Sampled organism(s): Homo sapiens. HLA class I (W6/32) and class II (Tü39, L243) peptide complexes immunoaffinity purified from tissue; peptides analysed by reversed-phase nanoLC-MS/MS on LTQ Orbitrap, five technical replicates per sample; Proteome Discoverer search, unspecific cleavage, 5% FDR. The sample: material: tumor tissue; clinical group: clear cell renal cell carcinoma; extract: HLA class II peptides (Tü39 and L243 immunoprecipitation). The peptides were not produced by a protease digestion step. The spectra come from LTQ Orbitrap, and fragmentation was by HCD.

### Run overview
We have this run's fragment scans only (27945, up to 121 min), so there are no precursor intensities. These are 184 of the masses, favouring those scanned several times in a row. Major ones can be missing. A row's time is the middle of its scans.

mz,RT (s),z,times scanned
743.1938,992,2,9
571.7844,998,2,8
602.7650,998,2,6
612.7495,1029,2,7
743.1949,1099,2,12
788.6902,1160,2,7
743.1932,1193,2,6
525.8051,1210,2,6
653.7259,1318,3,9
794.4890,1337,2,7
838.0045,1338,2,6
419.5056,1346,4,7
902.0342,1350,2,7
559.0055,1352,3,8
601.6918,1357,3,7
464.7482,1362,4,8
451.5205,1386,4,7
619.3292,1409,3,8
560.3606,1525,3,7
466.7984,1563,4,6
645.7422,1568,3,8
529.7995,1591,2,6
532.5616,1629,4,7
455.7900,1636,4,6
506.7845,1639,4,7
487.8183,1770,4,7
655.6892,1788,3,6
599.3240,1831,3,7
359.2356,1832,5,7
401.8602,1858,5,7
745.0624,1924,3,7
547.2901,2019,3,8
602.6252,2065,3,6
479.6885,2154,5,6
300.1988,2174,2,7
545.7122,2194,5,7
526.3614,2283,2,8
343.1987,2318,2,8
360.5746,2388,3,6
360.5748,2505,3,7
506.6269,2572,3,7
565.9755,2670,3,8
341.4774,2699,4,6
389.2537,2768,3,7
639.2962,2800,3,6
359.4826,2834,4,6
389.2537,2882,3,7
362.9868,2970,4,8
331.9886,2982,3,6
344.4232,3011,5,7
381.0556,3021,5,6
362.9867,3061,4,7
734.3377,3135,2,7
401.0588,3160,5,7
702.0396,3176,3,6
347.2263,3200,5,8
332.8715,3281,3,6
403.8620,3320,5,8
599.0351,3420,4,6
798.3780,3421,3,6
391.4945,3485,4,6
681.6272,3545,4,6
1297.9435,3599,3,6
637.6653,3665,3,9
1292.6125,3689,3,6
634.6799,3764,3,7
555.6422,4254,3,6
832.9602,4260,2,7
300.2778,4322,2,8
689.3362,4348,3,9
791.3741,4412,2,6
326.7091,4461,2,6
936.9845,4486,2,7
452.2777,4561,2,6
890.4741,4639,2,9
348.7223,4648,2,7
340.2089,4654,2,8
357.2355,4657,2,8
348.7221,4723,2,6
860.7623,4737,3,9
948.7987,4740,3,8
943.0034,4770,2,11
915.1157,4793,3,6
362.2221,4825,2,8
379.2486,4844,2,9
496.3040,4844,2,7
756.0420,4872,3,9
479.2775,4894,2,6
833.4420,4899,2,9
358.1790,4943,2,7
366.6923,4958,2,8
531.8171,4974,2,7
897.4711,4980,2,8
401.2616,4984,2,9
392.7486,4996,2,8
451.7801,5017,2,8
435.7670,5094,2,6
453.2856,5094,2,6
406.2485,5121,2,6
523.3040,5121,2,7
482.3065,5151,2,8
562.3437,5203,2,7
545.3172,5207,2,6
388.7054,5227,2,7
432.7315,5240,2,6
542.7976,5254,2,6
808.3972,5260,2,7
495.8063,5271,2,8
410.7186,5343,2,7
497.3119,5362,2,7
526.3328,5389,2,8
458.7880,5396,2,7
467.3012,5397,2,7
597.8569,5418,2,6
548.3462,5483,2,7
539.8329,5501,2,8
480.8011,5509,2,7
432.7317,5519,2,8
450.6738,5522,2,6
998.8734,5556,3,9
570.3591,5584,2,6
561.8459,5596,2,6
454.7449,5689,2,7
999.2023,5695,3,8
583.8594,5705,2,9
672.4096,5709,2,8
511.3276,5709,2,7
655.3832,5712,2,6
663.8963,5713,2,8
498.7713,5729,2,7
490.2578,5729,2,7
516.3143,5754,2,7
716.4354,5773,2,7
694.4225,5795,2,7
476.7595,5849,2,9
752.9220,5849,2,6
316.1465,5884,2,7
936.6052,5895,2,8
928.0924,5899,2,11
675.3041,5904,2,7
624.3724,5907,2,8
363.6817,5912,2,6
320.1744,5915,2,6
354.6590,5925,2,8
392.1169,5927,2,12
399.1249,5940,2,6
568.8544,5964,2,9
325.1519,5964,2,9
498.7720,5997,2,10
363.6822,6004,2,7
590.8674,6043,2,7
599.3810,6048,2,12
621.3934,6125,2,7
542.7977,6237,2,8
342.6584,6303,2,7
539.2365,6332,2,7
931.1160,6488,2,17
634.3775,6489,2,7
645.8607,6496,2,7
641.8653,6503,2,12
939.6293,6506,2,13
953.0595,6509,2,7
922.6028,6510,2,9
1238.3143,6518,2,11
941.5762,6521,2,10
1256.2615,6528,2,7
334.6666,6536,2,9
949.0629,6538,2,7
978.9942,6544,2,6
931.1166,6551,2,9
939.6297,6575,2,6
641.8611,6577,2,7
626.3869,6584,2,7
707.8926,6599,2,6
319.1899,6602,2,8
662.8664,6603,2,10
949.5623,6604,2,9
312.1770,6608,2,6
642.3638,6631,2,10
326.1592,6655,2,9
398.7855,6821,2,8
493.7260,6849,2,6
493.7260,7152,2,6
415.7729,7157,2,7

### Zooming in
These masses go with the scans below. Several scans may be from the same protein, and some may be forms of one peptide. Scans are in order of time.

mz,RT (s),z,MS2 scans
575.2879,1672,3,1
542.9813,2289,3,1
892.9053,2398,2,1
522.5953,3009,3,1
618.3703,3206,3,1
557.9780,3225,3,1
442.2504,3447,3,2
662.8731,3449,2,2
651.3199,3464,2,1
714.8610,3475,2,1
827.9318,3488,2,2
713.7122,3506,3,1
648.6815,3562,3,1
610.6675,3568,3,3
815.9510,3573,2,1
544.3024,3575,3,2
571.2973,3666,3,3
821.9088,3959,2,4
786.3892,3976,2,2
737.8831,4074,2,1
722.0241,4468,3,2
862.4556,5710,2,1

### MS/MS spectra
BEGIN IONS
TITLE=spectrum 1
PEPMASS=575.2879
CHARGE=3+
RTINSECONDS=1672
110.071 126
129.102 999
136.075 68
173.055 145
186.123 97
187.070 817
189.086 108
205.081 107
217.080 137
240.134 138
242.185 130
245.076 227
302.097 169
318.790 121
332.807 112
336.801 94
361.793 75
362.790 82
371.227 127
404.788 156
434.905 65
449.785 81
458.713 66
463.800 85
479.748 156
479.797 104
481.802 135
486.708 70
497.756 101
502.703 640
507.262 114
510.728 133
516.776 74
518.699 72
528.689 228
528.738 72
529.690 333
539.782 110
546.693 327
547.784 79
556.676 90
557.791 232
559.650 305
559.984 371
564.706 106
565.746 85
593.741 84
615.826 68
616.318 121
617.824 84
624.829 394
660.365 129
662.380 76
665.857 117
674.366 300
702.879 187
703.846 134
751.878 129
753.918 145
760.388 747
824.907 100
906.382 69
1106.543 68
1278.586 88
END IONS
Labelled peaks:
ion	m/z
imm Y	136.075
y2-H2O+	187.070
y2+	205.081
b2+	242.185
y3-H2O+	302.097
b3+	371.227
b11-H2O++	615.826
b11-NH3++	616.318
b11++	624.829
b5+	662.380
b12-NH3++	665.857
b12++	674.366
b13++	702.879
b14-NH3++	751.878
b14++	760.388
b15++	824.907
Peptide candidates:
1. IKEKYGKDATNVGDEG (99%)

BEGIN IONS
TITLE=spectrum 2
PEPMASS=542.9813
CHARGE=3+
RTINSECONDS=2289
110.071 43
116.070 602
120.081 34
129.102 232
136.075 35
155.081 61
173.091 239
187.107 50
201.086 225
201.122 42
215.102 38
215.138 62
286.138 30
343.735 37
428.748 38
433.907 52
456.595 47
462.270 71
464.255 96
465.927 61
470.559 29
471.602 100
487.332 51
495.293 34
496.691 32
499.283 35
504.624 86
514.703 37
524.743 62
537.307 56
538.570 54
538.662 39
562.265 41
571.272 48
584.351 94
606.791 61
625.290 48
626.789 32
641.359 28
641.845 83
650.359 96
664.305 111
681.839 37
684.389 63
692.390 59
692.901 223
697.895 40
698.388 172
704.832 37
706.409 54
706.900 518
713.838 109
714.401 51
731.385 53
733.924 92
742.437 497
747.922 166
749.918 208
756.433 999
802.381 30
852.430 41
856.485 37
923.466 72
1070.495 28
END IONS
Labelled peaks:
ion	m/z
y1+	116.070
int. VS	187.107
int. SI	201.122
y2+	215.138
precursor-NH3+++	537.307
b12-H2O++	641.359
b12-NH3++	641.845
b12++	650.359
b13-H2O++	697.895
b13-NH3++	698.388
b13++	706.900
y13++	714.401
b14-NH3++	747.922
y14++	749.918
y7+	756.433
Peptide candidates:
1. KAVRVSTEANRSIVP (90%)
Probable second peptide in the scan: AEVDAAM(+15.99)AARPHSIDG (3+, m/z 542.92): b2+ 201.086, y6+ 625.290, y8+ 852.430, y9+ 923.466, y10+ 1070.495

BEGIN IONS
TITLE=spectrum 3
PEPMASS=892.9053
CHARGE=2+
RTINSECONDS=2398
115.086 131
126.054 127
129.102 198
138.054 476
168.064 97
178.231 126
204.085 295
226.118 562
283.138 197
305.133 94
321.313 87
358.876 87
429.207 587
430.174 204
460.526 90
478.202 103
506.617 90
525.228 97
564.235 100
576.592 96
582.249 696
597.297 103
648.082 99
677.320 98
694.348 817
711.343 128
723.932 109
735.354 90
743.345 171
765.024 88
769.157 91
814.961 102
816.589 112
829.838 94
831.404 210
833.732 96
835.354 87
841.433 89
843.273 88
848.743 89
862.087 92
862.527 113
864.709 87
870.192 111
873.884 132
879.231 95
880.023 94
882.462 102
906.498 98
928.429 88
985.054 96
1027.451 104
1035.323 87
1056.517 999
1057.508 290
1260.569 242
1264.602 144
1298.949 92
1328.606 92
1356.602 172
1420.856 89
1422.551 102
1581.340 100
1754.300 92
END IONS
Labelled peaks:
ion	m/z
int. PQG	283.138
y4+	429.207
int. PQGM(+15.99)	430.174
b5+	525.228
b6-H2O+	564.235
b6+	582.249
y6+	597.297
y7-NH3+	677.320
y7+	694.348
y14-CH4SO++	711.343
y14++	743.345
y8+	831.404
b10-CH4SO+	1027.451
y10+	1056.517
y12+	1260.569
a13+	1328.606
b13+	1356.602
Peptide candidates:
1. (-17.03)-QTSPQGM(+15.99)PQHPPAPQGQ (99%)

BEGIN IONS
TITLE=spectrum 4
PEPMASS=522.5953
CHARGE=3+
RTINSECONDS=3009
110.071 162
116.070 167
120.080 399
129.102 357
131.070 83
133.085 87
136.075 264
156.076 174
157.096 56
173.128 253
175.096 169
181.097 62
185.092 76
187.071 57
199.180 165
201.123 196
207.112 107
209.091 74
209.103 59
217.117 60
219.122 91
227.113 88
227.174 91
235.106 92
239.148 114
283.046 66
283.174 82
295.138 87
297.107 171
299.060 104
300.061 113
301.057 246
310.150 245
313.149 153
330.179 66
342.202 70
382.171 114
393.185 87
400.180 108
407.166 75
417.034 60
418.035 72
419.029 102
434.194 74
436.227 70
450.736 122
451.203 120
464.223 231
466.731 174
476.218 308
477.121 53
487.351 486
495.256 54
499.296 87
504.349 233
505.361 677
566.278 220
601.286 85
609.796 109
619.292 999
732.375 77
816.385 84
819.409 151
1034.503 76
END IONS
Labelled peaks:
ion	m/z
imm H	110.071
imm F	120.080
y1+	156.076
a2+	173.128
b2+	201.123
y2-H2O+	209.103
y2+	227.113
int. PSQ-H2O	295.138
y6++	310.150
int. PSQ	313.149
b3-H2O+	330.179
int. PASH	393.185
int. SPSQ	400.180
y4+	451.203
int. PASHA	464.223
y11++	566.278
y12++	609.796
y6+	619.292
y7+	732.375
b8-H2O+	816.385
y8+	819.409
y10+	1034.503
Peptide candidates:
1. LSFSPSQSLPASHAH (99%)

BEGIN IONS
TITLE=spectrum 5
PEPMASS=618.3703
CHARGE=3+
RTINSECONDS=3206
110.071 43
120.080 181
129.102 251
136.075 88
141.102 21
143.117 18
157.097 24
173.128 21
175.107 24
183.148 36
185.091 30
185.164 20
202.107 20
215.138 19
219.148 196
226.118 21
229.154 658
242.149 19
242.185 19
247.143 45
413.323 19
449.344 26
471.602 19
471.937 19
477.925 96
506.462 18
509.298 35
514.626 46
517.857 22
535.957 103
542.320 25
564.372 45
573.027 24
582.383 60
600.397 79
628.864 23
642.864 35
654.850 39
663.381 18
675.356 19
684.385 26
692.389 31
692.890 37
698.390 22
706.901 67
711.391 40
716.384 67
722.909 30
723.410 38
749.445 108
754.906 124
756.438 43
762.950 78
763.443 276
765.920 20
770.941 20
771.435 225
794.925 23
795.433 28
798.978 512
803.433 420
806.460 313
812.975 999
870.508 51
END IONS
Labelled peaks:
ion	m/z
y2+	229.154
b2+	242.185
b12++	663.381
b13-NH3++	698.390
b13++	706.901
b14++	763.443
y14++	770.941
y15++	806.460
b15++	812.975
y16++	870.508
Peptide candidates:
1. LKAVRVSTEANRSIVPI (90%)

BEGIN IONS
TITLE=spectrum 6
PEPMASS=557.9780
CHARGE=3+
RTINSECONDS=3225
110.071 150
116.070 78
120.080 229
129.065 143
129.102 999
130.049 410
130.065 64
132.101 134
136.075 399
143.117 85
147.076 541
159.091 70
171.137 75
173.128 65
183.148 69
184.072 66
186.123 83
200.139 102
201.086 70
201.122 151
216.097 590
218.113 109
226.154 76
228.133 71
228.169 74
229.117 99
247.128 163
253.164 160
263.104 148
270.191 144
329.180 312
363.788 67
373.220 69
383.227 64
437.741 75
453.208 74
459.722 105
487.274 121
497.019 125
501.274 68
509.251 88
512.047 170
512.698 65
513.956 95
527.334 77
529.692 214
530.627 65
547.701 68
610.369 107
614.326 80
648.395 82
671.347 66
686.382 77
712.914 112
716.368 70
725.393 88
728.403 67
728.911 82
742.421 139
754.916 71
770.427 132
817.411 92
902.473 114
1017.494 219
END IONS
Labelled peaks:
ion	m/z
y1-H2O+	129.065
y1-NH3+	130.049
y1+	147.076
imm W	159.091
y2-NH3+	201.086
b2+	216.097
y2+	218.113
b3+	329.180
int. IVKW	527.334
y10-NH3++	614.326
y6+	716.368
b6-NH3+	725.393
y12++	728.911
b6+	742.421
b13-NH3++	754.916
y7+	817.411
Peptide candidates:
1. TNIVKWITKQQNAQ (99%)

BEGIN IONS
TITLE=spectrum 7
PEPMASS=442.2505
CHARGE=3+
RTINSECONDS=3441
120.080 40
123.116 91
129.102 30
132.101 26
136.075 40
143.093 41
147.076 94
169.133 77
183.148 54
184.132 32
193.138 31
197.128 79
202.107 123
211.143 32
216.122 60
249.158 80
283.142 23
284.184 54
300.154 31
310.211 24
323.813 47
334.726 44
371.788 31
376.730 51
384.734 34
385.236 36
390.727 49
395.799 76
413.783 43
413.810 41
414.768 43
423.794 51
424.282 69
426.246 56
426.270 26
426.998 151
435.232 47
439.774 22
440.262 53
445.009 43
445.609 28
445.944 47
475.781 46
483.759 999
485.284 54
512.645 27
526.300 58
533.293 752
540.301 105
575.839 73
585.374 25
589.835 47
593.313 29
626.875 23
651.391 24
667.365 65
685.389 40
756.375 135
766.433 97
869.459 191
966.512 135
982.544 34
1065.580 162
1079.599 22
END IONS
Labelled peaks:
ion	m/z
imm Y	136.075
y2+	147.076
a2+	169.133
b2+	197.128
int. IAD	300.154
b3+	310.211
b7++	440.262
b8++	475.781
b9++	533.293
b10++	589.835
int. PLYRH	667.365
b6+	766.433
b9+	1065.580
Peptide candidates:
1. VPLYRHIADLAG (99%)

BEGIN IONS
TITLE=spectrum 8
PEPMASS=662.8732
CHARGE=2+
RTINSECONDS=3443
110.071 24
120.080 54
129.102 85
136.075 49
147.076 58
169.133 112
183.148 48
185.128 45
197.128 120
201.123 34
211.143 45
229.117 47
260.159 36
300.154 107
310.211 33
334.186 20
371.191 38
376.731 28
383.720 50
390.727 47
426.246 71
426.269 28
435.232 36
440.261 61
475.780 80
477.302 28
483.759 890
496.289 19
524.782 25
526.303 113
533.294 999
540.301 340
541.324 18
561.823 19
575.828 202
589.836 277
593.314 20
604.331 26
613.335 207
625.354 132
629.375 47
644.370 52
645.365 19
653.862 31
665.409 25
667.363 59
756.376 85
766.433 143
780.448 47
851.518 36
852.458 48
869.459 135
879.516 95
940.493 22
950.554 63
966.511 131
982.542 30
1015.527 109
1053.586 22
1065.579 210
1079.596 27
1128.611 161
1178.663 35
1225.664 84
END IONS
Same neutral mass as scan 7, in a different charge state and at about the same time. Recurring here: that scan's b3+, b6+, b7++, b8++, b9+, b9++, b10++ and y2+.
Labelled peaks:
ion	m/z
imm H	110.071
imm Y	136.075
y2+	147.076
a2+	169.133
int. PL-CO	183.148
int. IA	185.128
b2+	197.128
int. DL-CO	201.123
int. PL	211.143
int. DL	229.117
y3+	260.159
int. IAD	300.154
b3+	310.211
int. ADLA	371.191
b6++	383.720
b7++	440.261
b8++	475.780
b9-NH3++	524.782
b9++	533.294
b10++	589.836
y11-H2O++	604.331
y11++	613.335
b11++	625.354
b5+	629.375
precursor-H2O++	653.862
int. PLYRH	667.363
b6+	766.433
int. PLYRHI	780.448
a7+	851.518
y8+	852.458
b7+	879.516
b8+	950.554
y9+	1015.527
b9+	1065.579
y10+	1128.611
b10+	1178.663
y11+	1225.664
Peptide candidates:
1. VPLYRHIADLAG (99%)

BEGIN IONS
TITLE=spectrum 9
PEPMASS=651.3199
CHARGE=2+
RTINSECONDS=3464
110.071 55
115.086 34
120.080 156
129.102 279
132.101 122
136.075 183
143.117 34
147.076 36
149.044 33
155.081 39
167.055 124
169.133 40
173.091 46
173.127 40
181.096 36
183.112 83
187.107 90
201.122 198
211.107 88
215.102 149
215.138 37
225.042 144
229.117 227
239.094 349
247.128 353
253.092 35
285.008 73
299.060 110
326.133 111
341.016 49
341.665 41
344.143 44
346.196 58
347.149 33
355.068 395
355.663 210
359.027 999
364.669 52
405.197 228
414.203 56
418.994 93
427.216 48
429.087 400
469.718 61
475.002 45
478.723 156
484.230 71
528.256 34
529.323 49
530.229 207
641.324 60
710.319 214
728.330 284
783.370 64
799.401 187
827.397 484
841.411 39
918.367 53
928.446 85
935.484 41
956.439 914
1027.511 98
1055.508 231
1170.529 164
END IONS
Labelled peaks:
ion	m/z
y1+	132.101
int. TV-CO	173.127
int. TV-H2O	183.112
int. VD-CO	187.107
int. TV	201.122
int. VD	215.102
y2-H2O+	229.117
y2+	247.128
int. EVD-H2O	326.133
int. EVD	344.143
y3+	346.196
b7-H2O++	355.663
b7++	364.669
b8-H2O++	405.197
b8++	414.203
int. PTVE	427.216
b9-H2O++	469.718
b9++	478.723
b10++	528.256
b5+	530.229
b7-H2O+	710.319
b7+	728.330
a8+	799.401
b8+	827.397
a9+	928.446
b9+	956.439
a10+	1027.511
b10+	1055.508
b11+	1170.529
Peptide candidates:
1. DSRGNPTVEVDL (99%)

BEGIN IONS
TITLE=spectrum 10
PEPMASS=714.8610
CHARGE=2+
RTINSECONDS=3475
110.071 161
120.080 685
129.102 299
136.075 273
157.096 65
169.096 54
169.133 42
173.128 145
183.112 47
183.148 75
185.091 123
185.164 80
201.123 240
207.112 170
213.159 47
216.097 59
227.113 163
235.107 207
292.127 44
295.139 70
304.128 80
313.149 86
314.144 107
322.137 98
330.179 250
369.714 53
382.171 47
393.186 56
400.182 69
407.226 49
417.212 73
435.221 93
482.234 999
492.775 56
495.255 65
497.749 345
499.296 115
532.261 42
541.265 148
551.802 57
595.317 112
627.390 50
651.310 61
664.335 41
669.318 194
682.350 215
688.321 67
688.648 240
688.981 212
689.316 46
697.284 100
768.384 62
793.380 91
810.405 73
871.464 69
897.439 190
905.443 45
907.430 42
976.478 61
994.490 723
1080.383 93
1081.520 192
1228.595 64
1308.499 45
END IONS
Against scan 4, the neutral mass is about 137.06 Da lighter. Shared peaks include scan 4's b2+. Moved by the same mass: scan 4's y4+ to 314.144 (y3+ here), y6+ to 482.234 (y5+ here), y7+ to 595.317 (y6+ here), y8+ to 682.350 (y7+ here), y10+ to 897.439 (y9+ here).
Labelled peaks:
ion	m/z
imm H	110.071
imm F	120.080
int. SP-CO	157.096
int. PA	169.096
a2+	173.128
b2-H2O+	183.112
int. SP	185.091
b2+	201.123
int. SF-CO	207.112
int. SQ	216.097
y2+	227.113
int. SF	235.107
int. PSQ-H2O	295.139
int. SFS-H2O	304.128
int. PSQ	313.149
y3+	314.144
int. SFS	322.137
b3-H2O+	330.179
int. PASH	393.186
int. SPSQ	400.182
a4+	407.226
b4-H2O+	417.212
b4+	435.221
y5+	482.234
y10++	497.749
y11-H2O++	532.261
y11++	541.265
y6+	595.317
y7-H2O+	664.335
y7+	682.350
y8-NH3+	793.380
y8+	810.405
y9+	897.439
y10-H2O+	976.478
y10+	994.490
y11+	1081.520
y12+	1228.595
Peptide candidates:
1. LSFSPSQSLPASHA (99%)

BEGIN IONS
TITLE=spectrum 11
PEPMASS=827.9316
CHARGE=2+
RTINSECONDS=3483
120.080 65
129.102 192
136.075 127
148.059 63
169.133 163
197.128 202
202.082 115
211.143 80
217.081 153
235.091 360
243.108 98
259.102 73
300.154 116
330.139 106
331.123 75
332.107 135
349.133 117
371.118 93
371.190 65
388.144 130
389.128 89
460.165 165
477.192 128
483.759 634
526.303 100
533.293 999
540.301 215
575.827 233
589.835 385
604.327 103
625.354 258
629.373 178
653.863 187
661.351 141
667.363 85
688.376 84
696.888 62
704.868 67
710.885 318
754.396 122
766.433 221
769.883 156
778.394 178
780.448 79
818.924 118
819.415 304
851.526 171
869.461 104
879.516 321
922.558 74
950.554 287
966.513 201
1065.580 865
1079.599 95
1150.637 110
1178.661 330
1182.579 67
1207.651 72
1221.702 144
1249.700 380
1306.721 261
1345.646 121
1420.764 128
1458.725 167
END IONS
Relative to scan 8, this peptide measures about 330.12 Da heavier. Shared peaks include scan 8's b6+, b7+, b8+, b9+, b9++, b10+, b10++ and b11++. Moved by the same mass, divided by the ion's charge: scan 8's y2+ to 477.192 (y5+ here), y8+ to 1182.579 (y11+ here), y9+ to 1345.646 (y12+ here), y10+ to 1458.725 (y13+ here), y11++ to 778.394 (y14++ here).
Labelled peaks:
ion	m/z
imm Y	136.075
y1+	148.059
a2+	169.133
b2+	197.128
int. NS	202.082
int. PL	211.143
y2-H2O+	217.081
y2+	235.091
int. AGN	243.108
int. GNS	259.102
int. IAD	300.154
int. AGNS	330.139
y3-H2O+	331.123
y3-NH3+	332.107
y3+	349.133
int. ADLA	371.190
y4-H2O+	388.144
y4-NH3+	389.128
y5-NH3+	460.165
y5+	477.192
b9++	533.293
b10++	589.835
b11++	625.354
b5+	629.373
b12++	653.863
int. PLYRH	667.363
b13++	710.885
b14++	754.396
b6+	766.433
y14-NH3++	769.883
y14++	778.394
int. PLYRHI	780.448
precursor-H2O++	818.924
precursor-NH3++	819.415
a7+	851.526
b7+	879.516
a8+	922.558
b8+	950.554
b9+	1065.580
b10+	1178.661
y11+	1182.579
a11+	1221.702
b11+	1249.700
b12+	1306.721
y12+	1345.646
b13+	1420.764
y13+	1458.725
Peptide candidates:
1. VPLYRHIADLAGNSE (99%)

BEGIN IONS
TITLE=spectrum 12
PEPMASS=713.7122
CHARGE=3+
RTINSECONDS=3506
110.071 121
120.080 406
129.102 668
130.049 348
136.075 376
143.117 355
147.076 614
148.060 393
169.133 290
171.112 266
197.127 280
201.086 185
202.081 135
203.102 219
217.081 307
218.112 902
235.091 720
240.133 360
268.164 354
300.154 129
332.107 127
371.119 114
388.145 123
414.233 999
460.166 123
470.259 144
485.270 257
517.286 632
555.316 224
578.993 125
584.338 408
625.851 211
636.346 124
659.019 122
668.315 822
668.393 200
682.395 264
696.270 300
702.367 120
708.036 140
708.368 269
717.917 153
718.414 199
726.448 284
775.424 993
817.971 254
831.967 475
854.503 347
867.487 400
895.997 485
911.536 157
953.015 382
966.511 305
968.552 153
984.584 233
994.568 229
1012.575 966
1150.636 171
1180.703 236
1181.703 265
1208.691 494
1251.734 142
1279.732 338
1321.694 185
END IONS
Against scan 11, the neutral mass is about 484.27 Da heavier. Recurring here: that scan's y1+ and y2+. Moved by the same mass, divided by the ion's charge: scan 11's b9++ to 775.424 (b14++ here), b10++ to 831.967 (b15++ here), b11++ to 867.487 (b16++ here), b12++ to 895.997 (b17++ here), b13++ to 953.015 (b18++ here).
Labelled peaks:
ion	m/z
imm H	110.071
y1-H2O+	130.049
imm Y	136.075
a2+	143.117
y1+	148.060
b2+	171.112
y2-H2O+	217.081
y2+	235.091
b3+	300.154
y3-NH3+	332.107
y4-H2O+	388.145
y5-NH3+	460.166
b5+	485.270
b6+	584.338
b11++	625.851
b12++	682.395
precursor-NH3+++	708.036
precursor-NH3+++ M+1	708.368
b13++	717.917
b13++ M+1	718.414
b14++	775.424
b15++	831.967
b16++	867.487
b17++	895.997
b18++	953.015
Peptide candidates:
1. AVEKGVPLYRHIADLAGNSE (99%)
Probable second peptide in the scan: ETRILLQGTPVAQ (2+, m/z 713.41): y1+ 147.076, y2+ 218.112, y4+ 414.233, b6+ 726.448, b7+ 854.503, b9+ 1012.575, b11+ 1208.691, b12+ 1279.732

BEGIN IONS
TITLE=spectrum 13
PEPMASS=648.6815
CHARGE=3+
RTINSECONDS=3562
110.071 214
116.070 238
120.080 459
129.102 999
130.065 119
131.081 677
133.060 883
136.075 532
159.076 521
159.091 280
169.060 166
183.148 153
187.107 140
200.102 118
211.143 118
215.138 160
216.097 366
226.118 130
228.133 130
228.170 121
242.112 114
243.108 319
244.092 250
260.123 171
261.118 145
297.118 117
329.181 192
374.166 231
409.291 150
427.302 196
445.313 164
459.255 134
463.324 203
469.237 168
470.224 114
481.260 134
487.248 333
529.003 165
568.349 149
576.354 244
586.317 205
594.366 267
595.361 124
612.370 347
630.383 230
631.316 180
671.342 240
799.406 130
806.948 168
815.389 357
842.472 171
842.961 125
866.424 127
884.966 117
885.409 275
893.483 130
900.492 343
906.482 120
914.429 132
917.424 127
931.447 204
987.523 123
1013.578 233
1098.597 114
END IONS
Labelled peaks:
ion	m/z
a2+	131.081
y2+	133.060
b2+	159.076
imm W	159.091
int. AQ	200.102
int. IT	215.138
int. TN	216.097
int. NI	228.133
int. VK	228.170
b3-H2O+	242.112
y3-H2O+	243.108
y3-NH3+	244.092
b3+	260.123
y3+	261.118
int. TNI	329.181
b4+	374.166
a5+	459.255
b5-H2O+	469.237
b5-NH3+	470.224
b5+	487.248
b6+	586.317
y12-NH3++	671.342
b14++	806.948
y15++	842.961
y16-NH3++	884.966
y16++	893.483
b8+	900.492
b16++	906.482
y9-NH3+	914.429
y9+	931.447
b9+	1013.578
Peptide candidates:
1. SATNIVKWITKQQNAQGG (99%)

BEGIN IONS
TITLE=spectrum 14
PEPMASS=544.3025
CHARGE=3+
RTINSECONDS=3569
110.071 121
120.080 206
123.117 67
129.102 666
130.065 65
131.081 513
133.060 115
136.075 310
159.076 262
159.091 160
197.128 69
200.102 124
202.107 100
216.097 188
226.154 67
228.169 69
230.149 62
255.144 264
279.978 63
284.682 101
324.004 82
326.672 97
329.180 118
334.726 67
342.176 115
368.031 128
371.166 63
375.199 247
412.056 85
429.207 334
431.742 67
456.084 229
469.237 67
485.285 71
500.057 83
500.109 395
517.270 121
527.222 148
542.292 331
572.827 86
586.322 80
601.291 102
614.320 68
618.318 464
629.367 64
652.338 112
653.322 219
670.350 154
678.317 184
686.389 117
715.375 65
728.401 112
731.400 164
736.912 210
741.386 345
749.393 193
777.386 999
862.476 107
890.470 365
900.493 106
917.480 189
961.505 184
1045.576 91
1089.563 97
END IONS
Relative to scan 13, this peptide measures about 313.14 Da lighter. Recurring here: scan 13's b2+, b6+ and b8+. Moved by the same mass, divided by the ion's charge: scan 13's y9+ to 618.318 (y5+ here), y15++ to 686.389 (y11++ here), y16++ to 736.912 (y12++ here).
Labelled peaks:
ion	m/z
a2+	131.081
y1+	133.060
b2+	159.076
imm W	159.091
int. TNI	329.180
y3-H2O+	371.166
b5-H2O+	469.237
y4+	517.270
y9++	572.827
b6+	586.322
y5-NH3+	601.291
y5+	618.318
y10++	629.367
y11++	686.389
y12-NH3++	728.401
y6+	731.400
y12++	736.912
b8+	900.493
y7+	917.480
y8+	1045.576
Peptide candidates:
1. SATNIVKWITKQQN (99%)
Probable second peptide in the scan: YGTREAVIAQISSHV (3+, m/z 544.29): y2+ 255.144, y3+ 342.176, y4+ 429.207, y5+ 542.292, y6+ 670.350, b6+ 678.317, y7+ 741.386, b7+ 777.386, b8+ 890.470, b9+ 961.505, b10+ 1089.563

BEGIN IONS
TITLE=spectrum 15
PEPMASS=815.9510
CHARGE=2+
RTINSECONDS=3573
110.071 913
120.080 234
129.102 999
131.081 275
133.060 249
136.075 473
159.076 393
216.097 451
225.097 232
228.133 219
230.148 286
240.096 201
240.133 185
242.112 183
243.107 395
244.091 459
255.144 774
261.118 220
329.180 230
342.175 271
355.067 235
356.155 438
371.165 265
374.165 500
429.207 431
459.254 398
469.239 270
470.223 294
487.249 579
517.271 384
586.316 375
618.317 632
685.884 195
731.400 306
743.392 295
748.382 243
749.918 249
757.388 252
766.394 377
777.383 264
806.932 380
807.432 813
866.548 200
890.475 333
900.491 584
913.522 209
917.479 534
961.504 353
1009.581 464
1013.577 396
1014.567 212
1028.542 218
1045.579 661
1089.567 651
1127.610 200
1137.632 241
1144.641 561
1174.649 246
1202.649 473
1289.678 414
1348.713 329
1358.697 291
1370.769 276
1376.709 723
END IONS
Same neutral mass as scan 14, in a different charge state and at about the same time. Shared peaks include scan 14's b6+, b8+, y1+, y4+, y5+, y6+, y7+ and y8+.
Labelled peaks:
ion	m/z
a2+	131.081
y1+	133.060
b2+	159.076
int. TN	216.097
int. NI	228.133
int. TK	230.148
b3-H2O+	242.112
y2-H2O+	243.107
y2-NH3+	244.091
y2+	261.118
int. TNI	329.180
b4-H2O+	356.155
y3-H2O+	371.165
b4+	374.165
a5+	459.254
b5-H2O+	469.239
b5-NH3+	470.223
b5+	487.249
y4+	517.271
b6+	586.316
y5+	618.317
b12++	685.884
y6+	731.400
b13++	749.918
precursor-NH3++	807.432
b8+	900.491
y7+	917.479
b9+	1013.577
y8-NH3+	1028.542
y8+	1045.579
y9-NH3+	1127.610
y9+	1144.641
b12+	1370.769
Peptide candidates:
1. SATNIVKWITKQQN (99%)

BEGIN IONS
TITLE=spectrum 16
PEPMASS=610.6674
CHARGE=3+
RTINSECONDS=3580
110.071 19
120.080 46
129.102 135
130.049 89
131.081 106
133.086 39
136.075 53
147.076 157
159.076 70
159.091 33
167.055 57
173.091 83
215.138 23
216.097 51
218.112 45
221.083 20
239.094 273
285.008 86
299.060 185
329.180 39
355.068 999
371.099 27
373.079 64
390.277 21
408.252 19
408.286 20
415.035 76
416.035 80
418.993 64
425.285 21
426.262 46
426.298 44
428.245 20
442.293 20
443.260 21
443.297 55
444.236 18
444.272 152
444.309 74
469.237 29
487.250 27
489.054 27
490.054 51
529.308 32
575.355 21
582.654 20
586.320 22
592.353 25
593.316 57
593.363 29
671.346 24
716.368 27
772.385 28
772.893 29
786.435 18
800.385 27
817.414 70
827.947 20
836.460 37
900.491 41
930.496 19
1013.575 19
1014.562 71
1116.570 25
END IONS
Relative to scan 13, the neutral mass is about 114.04 Da lighter. Shared peaks include that scan's b2+, b5+, b6+, b8+ and b9+. Moved by the same mass, divided by the ion's charge: scan 13's y3+ to 147.076 (y1+ here), y9+ to 817.414 (y7+ here), y16++ to 836.460 (y14++ here).
Labelled peaks:
ion	m/z
y1-NH3+	130.049
a2+	131.081
y1+	147.076
b2+	159.076
imm W	159.091
y2+	218.112
int. TNI	329.180
b5-H2O+	469.237
b5+	487.250
int. KWIT	529.308
b6+	586.320
y6+	716.368
y7-NH3+	800.385
y7+	817.414
y14-NH3++	827.947
y14++	836.460
b8+	900.491
y8+	930.496
b9+	1013.575
y9+	1116.570
Peptide candidates:
1. SATNIVKWITKQQNAQ (99%)

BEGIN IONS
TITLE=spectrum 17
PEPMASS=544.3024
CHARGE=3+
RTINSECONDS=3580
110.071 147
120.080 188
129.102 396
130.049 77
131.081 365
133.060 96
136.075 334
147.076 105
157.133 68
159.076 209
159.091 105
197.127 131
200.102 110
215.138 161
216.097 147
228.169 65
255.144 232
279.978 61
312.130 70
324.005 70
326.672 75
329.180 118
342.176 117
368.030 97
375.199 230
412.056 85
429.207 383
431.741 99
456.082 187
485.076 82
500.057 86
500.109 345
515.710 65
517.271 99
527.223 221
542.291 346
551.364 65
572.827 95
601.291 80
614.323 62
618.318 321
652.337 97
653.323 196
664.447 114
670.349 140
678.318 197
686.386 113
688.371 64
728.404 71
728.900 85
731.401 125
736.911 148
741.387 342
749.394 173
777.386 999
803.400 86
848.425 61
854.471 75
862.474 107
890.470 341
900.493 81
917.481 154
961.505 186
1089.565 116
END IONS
Same precursor as scan 14 and at about the same time. Recurring here: that scan's y1+, y4+, y5+, y6+, y7+, y9++, y11++ and y12++.
Labelled peaks:
ion	m/z
a2+	131.081
y1+	133.060
b2+	159.076
imm W	159.091
y4+	517.271
y9++	572.827
y5-NH3+	601.291
y5+	618.318
y11++	686.386
y12-NH3++	728.404
y12-NH3++ M+1	728.900
y6+	731.401
y12++	736.911
b8+	900.493
y7+	917.481
Peptide candidates:
1. SATNIVKWITKQQN (99%)
Probable second peptide in the scan: YGTREAVIAQISSHV (3+, m/z 544.29): y2+ 255.144, y3+ 342.176, y4+ 429.207, y5+ 542.291, y6+ 670.349, b6+ 678.318, y7+ 741.387, b7+ 777.386, y8+ 854.471, b8+ 890.470, b9+ 961.505, b10+ 1089.565

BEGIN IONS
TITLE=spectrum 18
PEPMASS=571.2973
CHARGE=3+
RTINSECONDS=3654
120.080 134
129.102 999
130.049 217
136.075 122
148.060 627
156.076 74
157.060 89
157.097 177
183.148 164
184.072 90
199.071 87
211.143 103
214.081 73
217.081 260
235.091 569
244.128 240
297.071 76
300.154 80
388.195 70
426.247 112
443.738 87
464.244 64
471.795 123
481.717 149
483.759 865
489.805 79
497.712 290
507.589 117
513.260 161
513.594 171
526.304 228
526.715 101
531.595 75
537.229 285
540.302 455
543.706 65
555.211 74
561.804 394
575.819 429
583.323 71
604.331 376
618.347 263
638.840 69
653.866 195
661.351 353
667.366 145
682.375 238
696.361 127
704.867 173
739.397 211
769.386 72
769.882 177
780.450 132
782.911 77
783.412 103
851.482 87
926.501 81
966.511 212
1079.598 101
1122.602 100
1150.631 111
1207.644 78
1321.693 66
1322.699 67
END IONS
Compared with scan 11, this peptide measures about 57.02 Da heavier. Recurring here: scan 11's y1+ and y2+. Shifted by that mass, divided by the ion's charge: scan 11's b9+ to 1122.602 (b10+ here), b9++ to 561.804 (b10++ here), b10++ to 618.347 (b11++ here), b11++ to 653.866 (b12++ here), b12++ to 682.375 (b13++ here).
Labelled peaks:
ion	m/z
a2+	129.102
y1-H2O+	130.049
imm Y	136.075
y1+	148.060
b2+	157.097
y2-H2O+	217.081
y2+	235.091
int. IAD	300.154
b10++	561.804
b11++	618.347
b12++	653.866
int. PLYRH	667.366
b13++	682.375
b14++	739.397
y14-H2O++	769.386
y14-NH3++	769.882
int. PLYRHI	780.450
b15++	782.911
b15++ M+1	783.412
b10+	1122.602
Peptide candidates:
1. GVPLYRHIADLAGNSE (90%)

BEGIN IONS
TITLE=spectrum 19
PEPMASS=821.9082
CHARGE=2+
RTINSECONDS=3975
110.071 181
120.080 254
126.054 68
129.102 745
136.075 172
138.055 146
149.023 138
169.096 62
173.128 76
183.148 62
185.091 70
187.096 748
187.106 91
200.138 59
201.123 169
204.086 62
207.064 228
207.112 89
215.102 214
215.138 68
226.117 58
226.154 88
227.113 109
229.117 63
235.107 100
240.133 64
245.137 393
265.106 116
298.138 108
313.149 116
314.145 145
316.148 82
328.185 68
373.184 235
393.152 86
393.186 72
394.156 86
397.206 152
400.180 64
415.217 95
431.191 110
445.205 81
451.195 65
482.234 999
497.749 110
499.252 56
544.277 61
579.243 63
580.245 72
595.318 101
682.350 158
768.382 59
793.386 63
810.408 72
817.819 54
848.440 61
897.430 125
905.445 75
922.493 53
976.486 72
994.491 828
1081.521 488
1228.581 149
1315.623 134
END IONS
Against scan 10, the neutral mass is about 214.09 Da heavier. The peaks in common include scan 10's y5+, y6+, y7+, y8+, y10+, y10++, y11+ and y12+. Moved by the same mass: scan 10's b2+ to 415.217 (b4+ here).
Labelled peaks:
ion	m/z
imm H	110.071
imm F	120.080
int. PA	169.096
int. LS-CO	173.128
int. SP	185.091
a2+	187.106
int. LS	201.123
int. SF-CO	207.112
b2+	215.102
y2+	227.113
int. DL	229.117
int. SF	235.107
int. DLS-H2O	298.138
int. PSQ	313.149
y3+	314.145
int. DLS	316.148
b3+	328.185
int. PASH	393.186
b4-H2O+	397.206
int. SPSQ	400.180
b4+	415.217
y5+	482.234
y10++	497.749
b5-H2O+	544.277
y6+	595.318
y7+	682.350
b15-H2O++	768.382
y8-NH3+	793.386
y8+	810.408
y10-H2O+	976.486
y10+	994.491
y11+	1081.521
y12+	1228.581
y13+	1315.623
Peptide candidates:
1. VDLSFSPSQSLPASHA (99%)

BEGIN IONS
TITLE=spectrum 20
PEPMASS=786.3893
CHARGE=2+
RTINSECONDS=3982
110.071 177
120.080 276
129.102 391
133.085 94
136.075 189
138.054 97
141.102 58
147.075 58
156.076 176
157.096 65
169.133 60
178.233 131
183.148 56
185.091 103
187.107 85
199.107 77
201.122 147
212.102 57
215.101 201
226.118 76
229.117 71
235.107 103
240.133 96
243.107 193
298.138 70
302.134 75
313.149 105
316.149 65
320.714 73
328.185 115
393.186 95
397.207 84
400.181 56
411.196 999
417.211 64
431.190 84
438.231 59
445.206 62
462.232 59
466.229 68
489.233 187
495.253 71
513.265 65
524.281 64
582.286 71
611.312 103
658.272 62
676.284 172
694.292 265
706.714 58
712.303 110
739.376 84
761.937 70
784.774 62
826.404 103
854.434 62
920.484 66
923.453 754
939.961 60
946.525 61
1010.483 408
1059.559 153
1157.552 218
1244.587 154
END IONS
Compared with scan 19, this peptide measures about 71.04 Da lighter. Recurring here: that scan's b2+ and b3+. Moved by the same mass: that scan's y2+ to 156.076 (y1+ here), y3+ to 243.107 (y2+ here), y5+ to 411.196 (y4+ here), y6+ to 524.281 (y5+ here), y7+ to 611.312 (y6+ here).
Labelled peaks:
ion	m/z
imm H	110.071
imm F	120.080
y1+	156.076
int. SP-CO	157.096
int. SP	185.091
a2+	187.107
int. LS	201.122
b2+	215.101
int. DL	229.117
int. SF	235.107
y2+	243.107
int. DLS-H2O	298.138
int. PSQ	313.149
int. DLS	316.149
b3+	328.185
y4-H2O+	393.186
b4-H2O+	397.207
int. SPSQ	400.181
y4+	411.196
y9++	462.232
int. PSQSL	513.265
y5+	524.281
y6+	611.312
y7+	739.376
y8+	826.404
y9+	923.453
y10+	1010.483
y11+	1157.552
y12+	1244.587
Peptide candidates:
1. VDLSFSPSQSLPASH (99%)

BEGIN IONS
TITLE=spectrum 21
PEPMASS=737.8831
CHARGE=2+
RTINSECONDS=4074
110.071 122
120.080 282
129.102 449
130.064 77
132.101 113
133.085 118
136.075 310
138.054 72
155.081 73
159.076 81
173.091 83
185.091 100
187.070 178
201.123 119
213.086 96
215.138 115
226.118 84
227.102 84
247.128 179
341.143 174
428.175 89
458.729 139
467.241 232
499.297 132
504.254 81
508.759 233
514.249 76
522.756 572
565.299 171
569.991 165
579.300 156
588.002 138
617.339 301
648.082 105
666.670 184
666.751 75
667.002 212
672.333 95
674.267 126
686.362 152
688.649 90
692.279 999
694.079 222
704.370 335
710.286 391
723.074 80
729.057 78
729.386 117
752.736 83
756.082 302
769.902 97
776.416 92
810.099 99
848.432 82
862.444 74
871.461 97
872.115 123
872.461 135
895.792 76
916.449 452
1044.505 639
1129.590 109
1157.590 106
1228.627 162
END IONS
Labelled peaks:
ion	m/z
y1+	132.101
imm Y	136.075
b2+	185.091
y2+	247.128
int. PDQ	341.143
int. SPDQ	428.175
b8++	458.729
b4+	504.254
b9-NH3++	514.249
b9++	522.756
b10++	579.300
b5+	617.339
b12++	672.333
b6-H2O+	686.362
b6+	704.370
b8+	916.449
b9+	1044.505
a10+	1129.590
b10+	1157.590
b11+	1228.627
Peptide candidates:
1. PSRYISPDQLADL (99%)

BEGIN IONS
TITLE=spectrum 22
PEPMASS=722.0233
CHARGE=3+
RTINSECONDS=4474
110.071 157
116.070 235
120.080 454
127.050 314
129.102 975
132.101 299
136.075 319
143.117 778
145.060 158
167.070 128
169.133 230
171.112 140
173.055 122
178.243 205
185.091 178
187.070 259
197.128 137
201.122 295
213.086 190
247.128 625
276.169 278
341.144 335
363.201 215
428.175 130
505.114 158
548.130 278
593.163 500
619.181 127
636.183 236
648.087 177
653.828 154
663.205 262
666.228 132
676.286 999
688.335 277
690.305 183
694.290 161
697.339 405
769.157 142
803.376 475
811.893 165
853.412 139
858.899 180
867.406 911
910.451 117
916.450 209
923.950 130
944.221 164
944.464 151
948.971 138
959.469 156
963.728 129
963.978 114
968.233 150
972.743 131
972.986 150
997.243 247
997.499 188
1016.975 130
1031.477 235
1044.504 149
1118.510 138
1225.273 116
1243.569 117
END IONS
Compared with scan 21, the neutral mass is about 689.30 Da heavier. Shared peaks include scan 21's y1+ and y2+. Shifted by that mass, divided by the ion's charge: that scan's b8++ to 803.376 (b14++ here), b9++ to 867.406 (b15++ here), b10++ to 923.950 (b16++ here), b12++ to 1016.975 (b18++ here).
Labelled peaks:
ion	m/z
imm F	120.080
y1+	132.101
imm Y	136.075
y2+	247.128
b2+	276.169
int. PDQ	341.144
b3+	363.201
int. SPDQ	428.175
b11++	653.828
b12-H2O++	688.335
b6+	690.305
b12++	697.339
b14++	803.376
b15-NH3++	858.899
b15++	867.406
b16++	923.950
b17++	959.469
b18++	1016.975
Peptide candidates:
1. FKSPDDPSRYISPDQLADL (99%)

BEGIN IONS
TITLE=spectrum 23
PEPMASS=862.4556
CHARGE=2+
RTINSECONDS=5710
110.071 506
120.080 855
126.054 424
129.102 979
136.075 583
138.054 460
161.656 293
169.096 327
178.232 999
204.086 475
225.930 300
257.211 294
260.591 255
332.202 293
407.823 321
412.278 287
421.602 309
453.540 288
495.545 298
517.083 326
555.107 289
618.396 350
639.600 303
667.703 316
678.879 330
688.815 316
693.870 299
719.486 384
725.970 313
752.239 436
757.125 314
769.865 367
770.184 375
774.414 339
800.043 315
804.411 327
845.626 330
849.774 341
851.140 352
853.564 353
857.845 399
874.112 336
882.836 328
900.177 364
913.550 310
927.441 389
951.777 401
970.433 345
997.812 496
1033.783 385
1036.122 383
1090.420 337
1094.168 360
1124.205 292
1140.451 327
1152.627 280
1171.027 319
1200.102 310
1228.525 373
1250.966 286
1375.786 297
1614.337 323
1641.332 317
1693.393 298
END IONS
Labelled peaks: none made
Peptide candidates: no peptide assigned

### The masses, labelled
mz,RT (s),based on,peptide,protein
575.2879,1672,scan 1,IKEKYGKDATNVGDEG,ENO1
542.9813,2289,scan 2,KAVRVSTEANRSIVP,RP2
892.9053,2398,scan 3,(-17.03)-QTSPQGM(+15.99)PQHPPAPQGQ,FUBP1
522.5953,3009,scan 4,LSFSPSQSLPASHAH,A2M
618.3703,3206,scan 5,LKAVRVSTEANRSIVPI,RP2
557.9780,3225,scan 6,TNIVKWITKQQNAQ,A2M
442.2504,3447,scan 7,VPLYRHIADLAG,ENO1 (or a close relative)
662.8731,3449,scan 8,VPLYRHIADLAG,ENO1 (or a close relative)
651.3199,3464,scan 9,DSRGNPTVEVDL,ENO1 (or a close relative)
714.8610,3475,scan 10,LSFSPSQSLPASHA,A2M
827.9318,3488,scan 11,VPLYRHIADLAGNSE,ENO1
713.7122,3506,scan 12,AVEKGVPLYRHIADLAGNSE,ENO1
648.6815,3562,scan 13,SATNIVKWITKQQNAQGG,A2M
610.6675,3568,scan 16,SATNIVKWITKQQNAQ,A2M
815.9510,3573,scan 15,SATNIVKWITKQQN,A2M
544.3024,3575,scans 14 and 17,SATNIVKWITKQQN,A2M
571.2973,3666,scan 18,GVPLYRHIADLAGNSE,ENO1
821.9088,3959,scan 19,VDLSFSPSQSLPASHA,A2M
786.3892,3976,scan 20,VDLSFSPSQSLPASH,A2M
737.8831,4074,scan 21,PSRYISPDQLADL,ENO1
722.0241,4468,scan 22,FKSPDDPSRYISPDQLADL,ENO1
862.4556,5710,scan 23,unassigned,-

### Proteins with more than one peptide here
- Scans 1, 7, 8, 9, 11, 12, 18, 21 and 22: 8 peptides of Alpha-enolase (ENO1, P06733). These scans cover residues 13-24, 123-142, 196-211 and 261-279 of its 434 residues. 2 of the peptides could also come from a close relative.
- Scans 2 and 5: 2 peptides of Protein XRP2 (RP2, O75695). These scans cover residues 207-223 of its 350 residues.
- Scans 4, 6, 10, 13, 14, 15, 16, 17, 19 and 20: 8 peptides of Alpha-2-macroglobulin (A2M, P01023). These scans cover residues 568-584 and 1230-1247 of its 1474 residues.